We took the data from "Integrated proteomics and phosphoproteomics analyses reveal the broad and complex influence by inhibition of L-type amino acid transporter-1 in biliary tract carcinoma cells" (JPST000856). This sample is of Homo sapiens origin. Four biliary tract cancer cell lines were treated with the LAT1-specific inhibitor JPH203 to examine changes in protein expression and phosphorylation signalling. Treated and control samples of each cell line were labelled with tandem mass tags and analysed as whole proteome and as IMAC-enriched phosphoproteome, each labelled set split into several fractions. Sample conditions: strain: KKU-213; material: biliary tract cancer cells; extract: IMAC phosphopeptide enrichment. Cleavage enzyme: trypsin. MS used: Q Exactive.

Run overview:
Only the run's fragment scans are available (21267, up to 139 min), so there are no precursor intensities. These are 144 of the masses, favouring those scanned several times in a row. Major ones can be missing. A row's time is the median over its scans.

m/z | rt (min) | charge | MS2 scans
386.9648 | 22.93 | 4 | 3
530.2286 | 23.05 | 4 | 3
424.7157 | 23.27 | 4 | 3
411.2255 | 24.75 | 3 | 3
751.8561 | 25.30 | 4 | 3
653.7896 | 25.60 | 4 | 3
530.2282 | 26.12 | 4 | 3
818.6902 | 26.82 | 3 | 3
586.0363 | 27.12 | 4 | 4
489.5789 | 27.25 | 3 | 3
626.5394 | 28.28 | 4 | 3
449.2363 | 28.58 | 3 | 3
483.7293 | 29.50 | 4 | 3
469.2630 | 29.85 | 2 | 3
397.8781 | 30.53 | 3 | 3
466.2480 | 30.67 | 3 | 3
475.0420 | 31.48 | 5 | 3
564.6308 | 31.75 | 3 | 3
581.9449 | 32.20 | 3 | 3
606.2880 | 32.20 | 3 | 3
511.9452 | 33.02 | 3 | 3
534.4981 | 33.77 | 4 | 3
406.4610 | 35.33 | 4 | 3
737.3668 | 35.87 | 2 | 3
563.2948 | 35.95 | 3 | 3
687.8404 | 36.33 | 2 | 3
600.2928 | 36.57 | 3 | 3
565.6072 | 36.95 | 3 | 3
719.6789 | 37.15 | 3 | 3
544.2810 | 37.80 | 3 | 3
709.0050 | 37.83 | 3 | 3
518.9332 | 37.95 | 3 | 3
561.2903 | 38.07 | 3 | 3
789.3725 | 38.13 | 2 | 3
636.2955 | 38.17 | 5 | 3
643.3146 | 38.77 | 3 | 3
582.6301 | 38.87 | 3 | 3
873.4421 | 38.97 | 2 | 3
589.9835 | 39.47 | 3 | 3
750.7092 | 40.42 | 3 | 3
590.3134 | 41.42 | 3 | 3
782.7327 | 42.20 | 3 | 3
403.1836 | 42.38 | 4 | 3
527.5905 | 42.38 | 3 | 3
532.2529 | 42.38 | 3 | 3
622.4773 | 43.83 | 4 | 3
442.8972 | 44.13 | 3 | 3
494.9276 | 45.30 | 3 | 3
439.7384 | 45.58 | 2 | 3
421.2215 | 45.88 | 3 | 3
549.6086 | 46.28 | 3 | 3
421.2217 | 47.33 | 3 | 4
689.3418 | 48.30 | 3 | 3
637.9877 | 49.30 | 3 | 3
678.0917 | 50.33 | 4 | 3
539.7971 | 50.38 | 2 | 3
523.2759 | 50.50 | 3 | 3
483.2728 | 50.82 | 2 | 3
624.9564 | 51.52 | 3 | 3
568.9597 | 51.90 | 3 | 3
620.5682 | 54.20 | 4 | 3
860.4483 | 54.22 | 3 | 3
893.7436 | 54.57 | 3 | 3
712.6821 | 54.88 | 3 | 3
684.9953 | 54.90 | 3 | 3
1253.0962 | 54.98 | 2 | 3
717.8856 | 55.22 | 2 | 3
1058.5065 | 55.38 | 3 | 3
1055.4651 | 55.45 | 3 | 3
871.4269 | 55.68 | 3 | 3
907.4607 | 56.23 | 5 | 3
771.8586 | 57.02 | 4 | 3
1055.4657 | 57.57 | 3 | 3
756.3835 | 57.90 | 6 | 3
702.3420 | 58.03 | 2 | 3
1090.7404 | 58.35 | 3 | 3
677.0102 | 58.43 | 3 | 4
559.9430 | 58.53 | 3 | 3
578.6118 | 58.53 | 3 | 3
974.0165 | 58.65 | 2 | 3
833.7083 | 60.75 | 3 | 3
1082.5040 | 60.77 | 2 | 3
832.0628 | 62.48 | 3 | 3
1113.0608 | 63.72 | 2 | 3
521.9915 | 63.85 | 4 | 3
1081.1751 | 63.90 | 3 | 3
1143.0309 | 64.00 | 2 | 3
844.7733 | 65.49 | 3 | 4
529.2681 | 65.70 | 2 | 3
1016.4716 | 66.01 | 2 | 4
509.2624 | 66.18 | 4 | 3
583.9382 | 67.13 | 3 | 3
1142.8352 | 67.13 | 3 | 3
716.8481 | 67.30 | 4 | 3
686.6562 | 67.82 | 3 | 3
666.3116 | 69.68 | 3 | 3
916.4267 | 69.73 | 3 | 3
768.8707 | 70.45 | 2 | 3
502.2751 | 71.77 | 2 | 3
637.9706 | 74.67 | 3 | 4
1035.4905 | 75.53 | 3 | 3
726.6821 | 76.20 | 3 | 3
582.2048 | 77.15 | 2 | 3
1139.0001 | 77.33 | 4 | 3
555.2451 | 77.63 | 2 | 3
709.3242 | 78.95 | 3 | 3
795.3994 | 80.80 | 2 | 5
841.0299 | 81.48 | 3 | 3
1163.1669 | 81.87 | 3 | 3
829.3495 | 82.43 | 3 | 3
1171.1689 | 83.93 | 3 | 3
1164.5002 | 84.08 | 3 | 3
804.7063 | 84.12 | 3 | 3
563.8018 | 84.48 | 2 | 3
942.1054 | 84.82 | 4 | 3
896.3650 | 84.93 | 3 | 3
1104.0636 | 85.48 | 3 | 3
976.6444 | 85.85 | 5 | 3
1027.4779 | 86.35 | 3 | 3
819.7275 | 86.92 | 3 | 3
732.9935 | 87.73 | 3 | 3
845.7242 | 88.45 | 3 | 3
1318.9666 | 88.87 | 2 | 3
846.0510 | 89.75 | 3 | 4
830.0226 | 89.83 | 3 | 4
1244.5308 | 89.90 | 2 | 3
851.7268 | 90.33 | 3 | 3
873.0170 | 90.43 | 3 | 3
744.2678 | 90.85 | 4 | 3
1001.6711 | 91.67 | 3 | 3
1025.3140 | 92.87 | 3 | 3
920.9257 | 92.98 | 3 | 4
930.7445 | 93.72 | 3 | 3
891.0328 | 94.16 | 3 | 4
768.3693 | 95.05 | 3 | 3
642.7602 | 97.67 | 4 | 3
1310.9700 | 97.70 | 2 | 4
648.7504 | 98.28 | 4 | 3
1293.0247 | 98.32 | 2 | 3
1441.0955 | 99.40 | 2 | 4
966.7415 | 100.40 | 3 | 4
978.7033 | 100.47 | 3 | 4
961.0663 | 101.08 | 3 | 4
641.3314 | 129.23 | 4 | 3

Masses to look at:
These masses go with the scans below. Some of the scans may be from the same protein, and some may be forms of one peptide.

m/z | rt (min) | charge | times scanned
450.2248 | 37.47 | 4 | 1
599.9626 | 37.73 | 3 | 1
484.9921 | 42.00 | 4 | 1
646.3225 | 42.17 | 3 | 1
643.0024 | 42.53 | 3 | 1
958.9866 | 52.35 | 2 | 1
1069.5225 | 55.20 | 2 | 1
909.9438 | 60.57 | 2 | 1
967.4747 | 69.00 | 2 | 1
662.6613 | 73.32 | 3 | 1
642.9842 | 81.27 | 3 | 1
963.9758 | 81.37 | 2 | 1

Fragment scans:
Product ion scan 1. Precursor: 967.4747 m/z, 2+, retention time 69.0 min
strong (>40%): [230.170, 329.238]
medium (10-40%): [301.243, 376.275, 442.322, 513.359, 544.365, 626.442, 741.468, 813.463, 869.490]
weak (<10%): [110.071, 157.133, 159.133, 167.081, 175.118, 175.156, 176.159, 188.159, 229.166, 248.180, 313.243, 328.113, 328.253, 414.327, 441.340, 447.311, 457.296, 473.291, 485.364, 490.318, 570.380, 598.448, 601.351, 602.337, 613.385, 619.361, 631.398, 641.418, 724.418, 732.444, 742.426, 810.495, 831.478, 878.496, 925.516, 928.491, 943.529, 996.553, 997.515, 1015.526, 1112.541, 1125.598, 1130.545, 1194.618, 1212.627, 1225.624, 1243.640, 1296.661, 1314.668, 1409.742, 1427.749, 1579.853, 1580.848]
Best candidate: [+229.1629]-VIAIDS[+79.9663]DAES[+79.9663]PAK[+229.1629]
ID confidence: 99%
Source protein: Retinoblastoma-like protein 1 (RBL1, P28749)
Assignments: cleaved tag = 230.17, a1 = 301.24, b1 = 329.24, y1 = 376.28, a2 = 414.33, b2 = 442.32, y2 = 447.31, a3 = 485.36, b3 = 513.36, y3 = 544.37, a4 = 598.45, y4-H3PO4 = 613.39, b4 = 626.44, b5 = 741.47, y5-H3PO4 = 742.43, b6-H3PO4 = 810.50, y6-H3PO4 = 813.46, b7-H3PO4 = 925.52, y7-H3PO4 = 928.49, b8-H3PO4 = 996.55, b9-H3PO4 = 1125.60

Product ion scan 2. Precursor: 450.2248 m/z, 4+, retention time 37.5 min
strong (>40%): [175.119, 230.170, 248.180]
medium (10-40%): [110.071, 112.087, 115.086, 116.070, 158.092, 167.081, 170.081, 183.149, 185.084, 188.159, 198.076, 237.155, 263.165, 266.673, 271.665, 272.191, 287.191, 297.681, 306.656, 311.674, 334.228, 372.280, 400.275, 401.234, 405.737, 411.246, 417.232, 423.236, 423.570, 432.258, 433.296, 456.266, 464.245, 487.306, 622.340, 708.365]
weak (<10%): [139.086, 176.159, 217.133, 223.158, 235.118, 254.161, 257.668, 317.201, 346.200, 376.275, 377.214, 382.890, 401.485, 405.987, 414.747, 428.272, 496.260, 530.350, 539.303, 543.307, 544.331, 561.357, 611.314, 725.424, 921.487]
Best candidate: [+229.1629]-GLSGQRT[+79.9663]PS[+79.9663]PPRR
ID confidence: 99%
Source protein: Rootletin (CROCC, Q5TZA2)
Assignments: imm(R-NH3) = 112.09, y1-NH3 = 158.09, y1 = 175.12, cleaved tag = 230.17, y4^2+ = 263.17, b1 = 287.19, y6-H3PO4^2+ = 346.20, a2 = 372.28, b2 = 400.28, y3-NH3 = 411.25, b6^2+ = 414.75, y3 = 428.27, b7-H3PO4^2+ = 456.27, b3 = 487.31, b4 = 544.33

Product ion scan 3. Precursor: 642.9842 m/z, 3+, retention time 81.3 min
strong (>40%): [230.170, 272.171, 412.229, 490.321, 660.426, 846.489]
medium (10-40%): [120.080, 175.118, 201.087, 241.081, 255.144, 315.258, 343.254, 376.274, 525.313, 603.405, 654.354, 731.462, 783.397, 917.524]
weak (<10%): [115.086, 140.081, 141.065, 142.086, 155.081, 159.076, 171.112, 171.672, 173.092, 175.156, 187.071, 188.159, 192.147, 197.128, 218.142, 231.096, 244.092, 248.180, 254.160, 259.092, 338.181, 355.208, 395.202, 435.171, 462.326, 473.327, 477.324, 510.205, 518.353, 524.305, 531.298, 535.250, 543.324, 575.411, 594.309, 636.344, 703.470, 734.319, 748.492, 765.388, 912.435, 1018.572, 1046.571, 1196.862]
Best candidate: [+229.1629]-IFLGADAEEEIGT[+79.9663]PR
ID confidence: 99%
Source protein: Retinoblastoma-like protein 1 (RBL1, P28749)
Assignments: imm(F) = 120.08, AD-CO internal = 159.08, LG internal = 171.11, AE-CO internal = 173.09, y1 = 175.12, AD internal = 187.07, AE internal = 201.09, cleaved tag = 230.17, EE-CO internal = 231.10, EE-H2O internal = 241.08, GAD internal = 244.09, y2-H2O = 254.16, y2-NH3 = 255.14, EE internal = 259.09, y2 = 272.17, a1 = 315.26, b1 = 343.25, y3-H3PO4 = 355.21, y4-H3PO4 = 412.23, y3-H2O = 435.17, a2 = 462.33, b2 = 490.32, y4 = 510.21, y5-H3PO4 = 525.31, a3 = 575.41, b3 = 603.41, y6-H3PO4 = 654.35, b4 = 660.43, a5 = 703.47, b5 = 731.46, y6-H2O = 734.32, y7-H3PO4 = 783.40, b6 = 846.49, y8-H3PO4 = 912.44, b7 = 917.52, a8 = 1018.57, b8 = 1046.57

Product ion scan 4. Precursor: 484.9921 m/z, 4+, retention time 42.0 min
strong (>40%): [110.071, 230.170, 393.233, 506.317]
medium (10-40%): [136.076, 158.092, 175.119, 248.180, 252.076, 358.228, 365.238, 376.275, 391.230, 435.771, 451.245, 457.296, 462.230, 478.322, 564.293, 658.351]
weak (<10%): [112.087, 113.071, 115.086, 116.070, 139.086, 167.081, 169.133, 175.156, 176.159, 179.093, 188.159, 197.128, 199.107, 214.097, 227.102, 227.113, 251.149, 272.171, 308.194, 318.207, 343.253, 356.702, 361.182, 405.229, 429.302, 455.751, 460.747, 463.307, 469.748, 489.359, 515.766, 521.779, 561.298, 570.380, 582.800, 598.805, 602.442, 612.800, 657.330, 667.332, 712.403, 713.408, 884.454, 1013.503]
Best candidate: [+229.1629]-YLHS[+79.9663]PESRPVTGER
ID confidence: 99%
Source protein: Histone acetyltransferase KAT6B (KAT6B, Q8WYB5)
Assignments: imm(H) = 110.07, imm(R-NH3) = 112.09, imm(Y) = 136.08, y1-NH3 = 158.09, PV-CO internal = 169.13, y1 = 175.12, PV internal = 197.13, PE-CO internal = 199.11, PE internal = 227.10, cleaved tag = 230.17, LH internal = 251.15, b4-H3PO4^2+ = 356.70, y3 = 361.18, a1 = 365.24, b1 = 393.23, b5-H3PO4^2+ = 405.23, y8^2+ = 451.25, y4 = 462.23, b6-H3PO4^2+ = 469.75, a2 = 478.32, b2 = 506.32, y9^2+ = 515.77, y5 = 561.30, y10^2+ = 564.29, y11-H3PO4^2+ = 598.81, y6 = 658.35, y12-H3PO4^2+ = 667.33, b4-H3PO4 = 712.40, y8-NH3 = 884.45, y9-NH3 = 1013.50

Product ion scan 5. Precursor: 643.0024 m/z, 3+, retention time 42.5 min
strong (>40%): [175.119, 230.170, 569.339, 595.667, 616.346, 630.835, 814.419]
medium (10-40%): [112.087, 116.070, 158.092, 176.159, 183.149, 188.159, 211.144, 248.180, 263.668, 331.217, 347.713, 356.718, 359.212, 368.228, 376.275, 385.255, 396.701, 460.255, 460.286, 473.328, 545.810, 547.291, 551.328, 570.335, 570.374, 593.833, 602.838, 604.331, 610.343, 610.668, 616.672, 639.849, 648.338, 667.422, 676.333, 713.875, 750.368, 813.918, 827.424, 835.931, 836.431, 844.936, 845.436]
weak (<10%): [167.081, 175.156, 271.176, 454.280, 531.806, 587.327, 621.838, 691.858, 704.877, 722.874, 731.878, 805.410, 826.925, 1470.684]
Best candidate: [+229.1629]-ETSEGK[+229.1629]TS[+79.9663]PSPIR
ID confidence: 55%
Runners-up: [+229.1629]-ETSEGK[+229.1629]T[+79.9663]SPSPIR (prob. 40%)
Too few site-determining ions to place the modification firmly.
Source protein: Histone acetyltransferase KAT6B (KAT6B, Q8WYB5)
Assignments (best match): imm(R-NH3) = 112.09, y1-NH3 = 158.09, y1 = 175.12, cleaved tag = 230.17, y2-NH3 = 271.18, a1 = 331.22, b1 = 359.21, y3-NH3 = 368.23, y3 = 385.26, y4-H2O = 454.28, b2 = 460.26, b6^2+ = 545.81, b3 = 547.29, y5-H2O = 551.33, y5 = 569.34, b7-H2O^2+ = 587.33, parent-H3PO4^3+ = 610.34, a4 = 648.34, b4 = 676.33

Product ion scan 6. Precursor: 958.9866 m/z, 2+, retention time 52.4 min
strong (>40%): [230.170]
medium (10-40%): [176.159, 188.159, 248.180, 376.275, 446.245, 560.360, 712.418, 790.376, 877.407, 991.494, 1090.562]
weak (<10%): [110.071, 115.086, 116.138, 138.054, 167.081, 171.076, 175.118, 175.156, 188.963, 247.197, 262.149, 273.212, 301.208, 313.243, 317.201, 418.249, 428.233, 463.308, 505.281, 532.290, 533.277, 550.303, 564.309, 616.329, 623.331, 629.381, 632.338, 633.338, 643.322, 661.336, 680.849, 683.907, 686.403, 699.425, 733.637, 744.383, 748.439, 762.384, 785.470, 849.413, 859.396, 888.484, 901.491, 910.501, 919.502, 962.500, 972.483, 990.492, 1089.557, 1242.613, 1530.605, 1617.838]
Best candidate: [+229.1629]-SESQESLVTS[+79.9663]PSK[+229.1629]
ID confidence: 95%
Source protein: Putative Polycomb group protein ASXL2 (ASXL2, Q76L83)
Assignments: cleaved tag = 230.17, b1 = 317.20, y1 = 376.28, a2 = 418.25, b2-H2O = 428.23, b2 = 446.25, y2 = 463.31, a3 = 505.28, b3 = 533.28, y3 = 560.36, y4-H3PO4 = 629.38, a4 = 633.34, b4-H2O = 643.32, b4 = 661.34, a5 = 762.38, b5 = 790.38, a6 = 849.41, b6-H2O = 859.40, b6 = 877.41, a7 = 962.50, b7-H2O = 972.48, b7 = 990.49, b8 = 1089.56, b8 isotope = 1090.56

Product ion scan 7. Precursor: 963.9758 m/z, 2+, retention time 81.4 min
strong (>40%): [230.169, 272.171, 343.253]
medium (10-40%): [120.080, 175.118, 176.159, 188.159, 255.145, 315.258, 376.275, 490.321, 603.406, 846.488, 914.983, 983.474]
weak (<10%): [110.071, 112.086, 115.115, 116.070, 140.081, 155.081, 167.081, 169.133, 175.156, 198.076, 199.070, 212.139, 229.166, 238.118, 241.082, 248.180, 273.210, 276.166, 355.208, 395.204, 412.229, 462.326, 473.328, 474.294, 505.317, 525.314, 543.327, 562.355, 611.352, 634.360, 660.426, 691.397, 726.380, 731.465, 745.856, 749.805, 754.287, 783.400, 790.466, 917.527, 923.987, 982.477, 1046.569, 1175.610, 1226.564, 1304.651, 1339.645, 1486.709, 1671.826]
The same neutral mass as scan 3, at another charge and at about the same time. The peaks in common include scan 3's b3, b4, b5, b6, b7, b8, y1 and y2.
Best candidate: [+229.1629]-IFLGADAEEEIGT[+79.9663]PR
ID confidence: 99%
Source protein: Retinoblastoma-like protein 1 (RBL1, P28749)
Assignments: imm(R-NH3) = 112.09, imm(F) = 120.08, y1 = 175.12, cleaved tag = 230.17, y2-NH3 = 255.15, y2 = 272.17, a1 = 315.26, b1 = 343.25, y3-H3PO4 = 355.21, y4-H3PO4 = 412.23, a2 = 462.33, b2 = 490.32, y5-H3PO4 = 525.31, b3 = 603.41, b4 = 660.43, b5 = 731.47, y7-H3PO4 = 783.40, b6 = 846.49, parent-H3PO4^2+ = 914.98, b7 = 917.53, y9-H3PO4 = 983.47, b8 = 1046.57, b9 = 1175.61, y12-H3PO4 = 1226.56, b10 = 1304.65, y13-H3PO4 = 1339.65, y14-H3PO4 = 1486.71

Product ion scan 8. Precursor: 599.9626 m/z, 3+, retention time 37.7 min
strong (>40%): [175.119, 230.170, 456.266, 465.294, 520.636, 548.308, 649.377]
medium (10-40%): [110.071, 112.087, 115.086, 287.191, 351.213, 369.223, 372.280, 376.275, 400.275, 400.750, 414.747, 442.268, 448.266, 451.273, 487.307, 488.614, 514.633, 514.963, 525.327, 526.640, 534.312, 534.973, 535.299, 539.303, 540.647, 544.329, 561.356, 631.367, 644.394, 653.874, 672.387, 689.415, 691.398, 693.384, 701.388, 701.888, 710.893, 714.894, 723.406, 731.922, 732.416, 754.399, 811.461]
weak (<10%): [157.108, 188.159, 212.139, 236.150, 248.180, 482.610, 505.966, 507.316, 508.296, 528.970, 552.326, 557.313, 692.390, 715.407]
The same neutral mass as scan 2, at another charge and at about the same time. Shared peaks include that scan's b1, b2, b3, b4, b6^2+ and y1.
Best candidate: [+229.1629]-GLSGQRT[+79.9663]PS[+79.9663]PPRR
ID confidence: 99%
Source protein: Rootletin (CROCC, Q5TZA2)
Assignments: imm(R-NH3) = 112.09, y1-H2O = 157.11, y1 = 175.12, cleaved tag = 230.17, b1 = 287.19, PPR internal = 351.21, a2 = 372.28, b2 = 400.28, b6^2+ = 414.75, b7-H3PO4^2+ = 456.27, b3 = 487.31, y4-H2O = 507.32, y4-NH3 = 508.30, y4 = 525.33, b4 = 544.33, a5 = 644.39, b5 = 672.39, y6-H3PO4 = 691.40, b6-NH3 = 811.46

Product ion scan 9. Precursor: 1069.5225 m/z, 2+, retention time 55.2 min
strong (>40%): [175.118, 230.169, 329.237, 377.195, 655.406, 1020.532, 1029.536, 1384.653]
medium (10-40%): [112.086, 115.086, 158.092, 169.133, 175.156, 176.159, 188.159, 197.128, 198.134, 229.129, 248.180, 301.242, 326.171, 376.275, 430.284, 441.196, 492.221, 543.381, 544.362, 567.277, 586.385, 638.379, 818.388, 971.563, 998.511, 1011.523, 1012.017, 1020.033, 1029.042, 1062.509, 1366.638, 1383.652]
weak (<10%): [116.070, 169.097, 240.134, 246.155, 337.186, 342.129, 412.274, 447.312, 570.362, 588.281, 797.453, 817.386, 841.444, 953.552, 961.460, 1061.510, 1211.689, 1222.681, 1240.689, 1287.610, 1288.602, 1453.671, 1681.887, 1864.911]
Best candidate: [+229.1629]-VTRS[+79.9663]PPETAAPVEDMAR picked at isotope +2
ID confidence: 99%
Source protein: Bargin (BARGIN, Q6ZT62) (or a close relative)
Assignments: imm(R-NH3) = 112.09, y1-NH3 = 158.09, y1 = 175.12, y2-NH3 = 229.13, cleaved tag = 230.17, AAP internal = 240.13, y2 = 246.16, a1 = 301.24, PVE internal = 326.17, b1 = 329.24, y3 = 377.20, b2-H2O = 412.27, b2 = 430.28, PVED internal = 441.20, y4 = 492.22, PPETAA internal = 567.28, b3 = 586.39, b4-H3PO4 = 655.41, y7 = 817.39, y7 isotope = 818.39, y13-NH3 = 1366.64, y13 = 1383.65, y13 isotope = 1384.65

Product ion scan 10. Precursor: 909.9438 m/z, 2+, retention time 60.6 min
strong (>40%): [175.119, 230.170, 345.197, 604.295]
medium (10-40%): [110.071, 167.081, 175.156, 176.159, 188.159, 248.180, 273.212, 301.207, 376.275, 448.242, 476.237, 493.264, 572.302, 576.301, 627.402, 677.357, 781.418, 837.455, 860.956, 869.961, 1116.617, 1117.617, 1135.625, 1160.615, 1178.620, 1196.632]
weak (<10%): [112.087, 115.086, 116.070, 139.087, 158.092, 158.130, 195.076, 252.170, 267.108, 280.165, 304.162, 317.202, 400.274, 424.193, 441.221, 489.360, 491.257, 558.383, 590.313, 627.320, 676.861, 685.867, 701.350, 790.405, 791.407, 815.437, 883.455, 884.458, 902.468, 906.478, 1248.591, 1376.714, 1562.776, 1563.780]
Best candidate: [+229.1629]-DMQPLS[+79.9663]PISVHER picked at isotope +1
ID confidence: 99%
Source protein: Retinoblastoma-like protein 1 (RBL1, P28749)
Assignments: imm(H) = 110.07, imm(R-NH3) = 112.09, y1-NH3 = 158.09, y1 = 175.12, cleaved tag = 230.17, y2 = 304.16, a1 = 317.20, b1 = 345.20, y3-NH3 = 424.19, y3 = 441.22, a2 = 448.24, b2 = 476.24, a3 = 576.30, b3 = 604.30, y5 = 627.32, b4 = 701.35, y7 = 837.46, b6-H3PO4 = 883.46, b6-H3PO4 isotope = 884.46, y8-H3PO4 = 906.48, y10-H3PO4 = 1116.62, y10-H3PO4 isotope = 1117.62

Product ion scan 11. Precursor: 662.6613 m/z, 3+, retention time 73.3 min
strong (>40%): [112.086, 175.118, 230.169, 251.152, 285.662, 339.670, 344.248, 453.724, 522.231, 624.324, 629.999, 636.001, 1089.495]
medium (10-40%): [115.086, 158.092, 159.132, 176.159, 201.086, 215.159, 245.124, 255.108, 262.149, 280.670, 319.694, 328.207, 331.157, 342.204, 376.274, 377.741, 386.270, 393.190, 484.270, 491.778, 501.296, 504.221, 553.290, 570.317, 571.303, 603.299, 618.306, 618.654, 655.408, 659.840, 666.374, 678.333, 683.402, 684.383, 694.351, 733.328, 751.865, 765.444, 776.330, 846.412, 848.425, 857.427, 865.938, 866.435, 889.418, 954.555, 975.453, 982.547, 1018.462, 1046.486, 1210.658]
Best candidate: [+229.1629]-RDS[+79.9663]IVAELDREMSR
ID confidence: 99%
Source protein: Coatomer subunit epsilon (COPE, O14579)
Assignments: imm(R-NH3) = 112.09, y1-NH3 = 158.09, y1 = 175.12, AE internal = 201.09, cleaved tag = 230.17, y2-NH3 = 245.12, b2^2+ = 251.15, y2 = 262.15, b3-H3PO4^2+ = 285.66, y5-NH3^2+ = 331.16, y5^2+ = 339.67, b4-H3PO4^2+ = 342.20, b1 = 386.27, y3 = 393.19, y7^2+ = 453.72, b2-NH3 = 484.27, b7-H3PO4^2+ = 491.78, b2 = 501.30, y4-H2O = 504.22, y4 = 522.23, b3-H3PO4 = 570.32, y10^2+ = 603.30, parent-H3PO4^3+ = 630.00, y11^2+ = 659.84, y5 = 678.33, b4-H3PO4 = 683.40, y12-H3PO4^2+ = 694.35, y13-H3PO4^2+ = 751.87, y6-NH3 = 776.33, y7-NH3 = 889.42, b7-H3PO4 = 982.55, y8-NH3 = 1018.46, y9-NH3 = 1089.50, b9-H3PO4 = 1210.66

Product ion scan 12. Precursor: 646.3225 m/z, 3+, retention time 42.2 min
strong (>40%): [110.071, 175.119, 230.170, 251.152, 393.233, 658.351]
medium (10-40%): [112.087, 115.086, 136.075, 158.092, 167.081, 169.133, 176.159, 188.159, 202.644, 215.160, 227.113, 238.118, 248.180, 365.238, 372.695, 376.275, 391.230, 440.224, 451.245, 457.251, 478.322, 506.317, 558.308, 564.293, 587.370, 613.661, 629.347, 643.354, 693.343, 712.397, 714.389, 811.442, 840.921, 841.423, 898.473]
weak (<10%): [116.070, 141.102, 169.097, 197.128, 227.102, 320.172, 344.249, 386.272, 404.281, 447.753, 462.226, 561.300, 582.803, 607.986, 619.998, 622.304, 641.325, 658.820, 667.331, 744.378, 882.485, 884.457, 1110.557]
The same neutral mass as scan 4, at another charge and at about the same time. Recurring here: scan 4's b1, b2, y1, y4, y5, y6, y8^2+ and y10^2+.
Best candidate: [+229.1629]-YLHS[+79.9663]PESRPVTGER
ID confidence: 99%
Source protein: Histone acetyltransferase KAT6B (KAT6B, Q8WYB5)
Assignments: imm(H) = 110.07, imm(R-NH3) = 112.09, imm(Y) = 136.08, y1-NH3 = 158.09, y1 = 175.12, cleaved tag = 230.17, a1 = 365.24, b1 = 393.23, y8^2+ = 451.25, y4 = 462.23, a2 = 478.32, b2 = 506.32, y5 = 561.30, y10^2+ = 564.29, parent-H3PO4^3+ = 613.66, y6-NH3 = 641.33, y6 = 658.35, y12-H3PO4^2+ = 667.33, b4-H3PO4 = 712.40, y8-NH3 = 884.46, y10-NH3 = 1110.56

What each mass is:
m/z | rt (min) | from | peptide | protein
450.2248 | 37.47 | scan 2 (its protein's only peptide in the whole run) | [+229.1629]-GLSGQRT[+79.9663]PS[+79.9663]PPRR | CROCC (rests on one peptide)
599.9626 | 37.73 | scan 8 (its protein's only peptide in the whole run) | [+229.1629]-GLSGQRT[+79.9663]PS[+79.9663]PPRR | CROCC (rests on one peptide)
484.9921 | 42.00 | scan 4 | [+229.1629]-YLHS[+79.9663]PESRPVTGER | KAT6B
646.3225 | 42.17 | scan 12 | [+229.1629]-YLHS[+79.9663]PESRPVTGER | KAT6B
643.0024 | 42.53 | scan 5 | [+229.1629]-ETSEGK[+229.1629]TS[+79.9663]PSPIR (site uncertain) | KAT6B
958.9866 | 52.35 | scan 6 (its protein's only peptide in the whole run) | [+229.1629]-SESQESLVTS[+79.9663]PSK[+229.1629] | ASXL2 (rests on one peptide)
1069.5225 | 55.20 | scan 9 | [+229.1629]-VTRS[+79.9663]PPETAAPVEDMAR picked at isotope +2 | BARGIN (or a close relative)
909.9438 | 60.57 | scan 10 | [+229.1629]-DMQPLS[+79.9663]PISVHER picked at isotope +1 | RBL1
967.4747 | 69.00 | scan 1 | [+229.1629]-VIAIDS[+79.9663]DAES[+79.9663]PAK[+229.1629] | RBL1
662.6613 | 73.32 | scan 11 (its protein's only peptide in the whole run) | [+229.1629]-RDS[+79.9663]IVAELDREMSR | COPE (rests on one peptide)
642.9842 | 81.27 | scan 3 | [+229.1629]-IFLGADAEEEIGT[+79.9663]PR | RBL1
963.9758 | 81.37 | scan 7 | [+229.1629]-IFLGADAEEEIGT[+79.9663]PR | RBL1

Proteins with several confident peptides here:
- Scans 1, 3, 7 and 10: 3 peptides of Retinoblastoma-like protein 1 (RBL1, P28749). These scans cover residues 320-334, 635-647 and 1032-1044 of its 1068 residues.
- Scans 4, 5 and 12: 2 peptides of Histone acetyltransferase KAT6B (KAT6B, Q8WYB5). These scans cover residues 1045-1058 and 1294-1306 of its 2073 residues.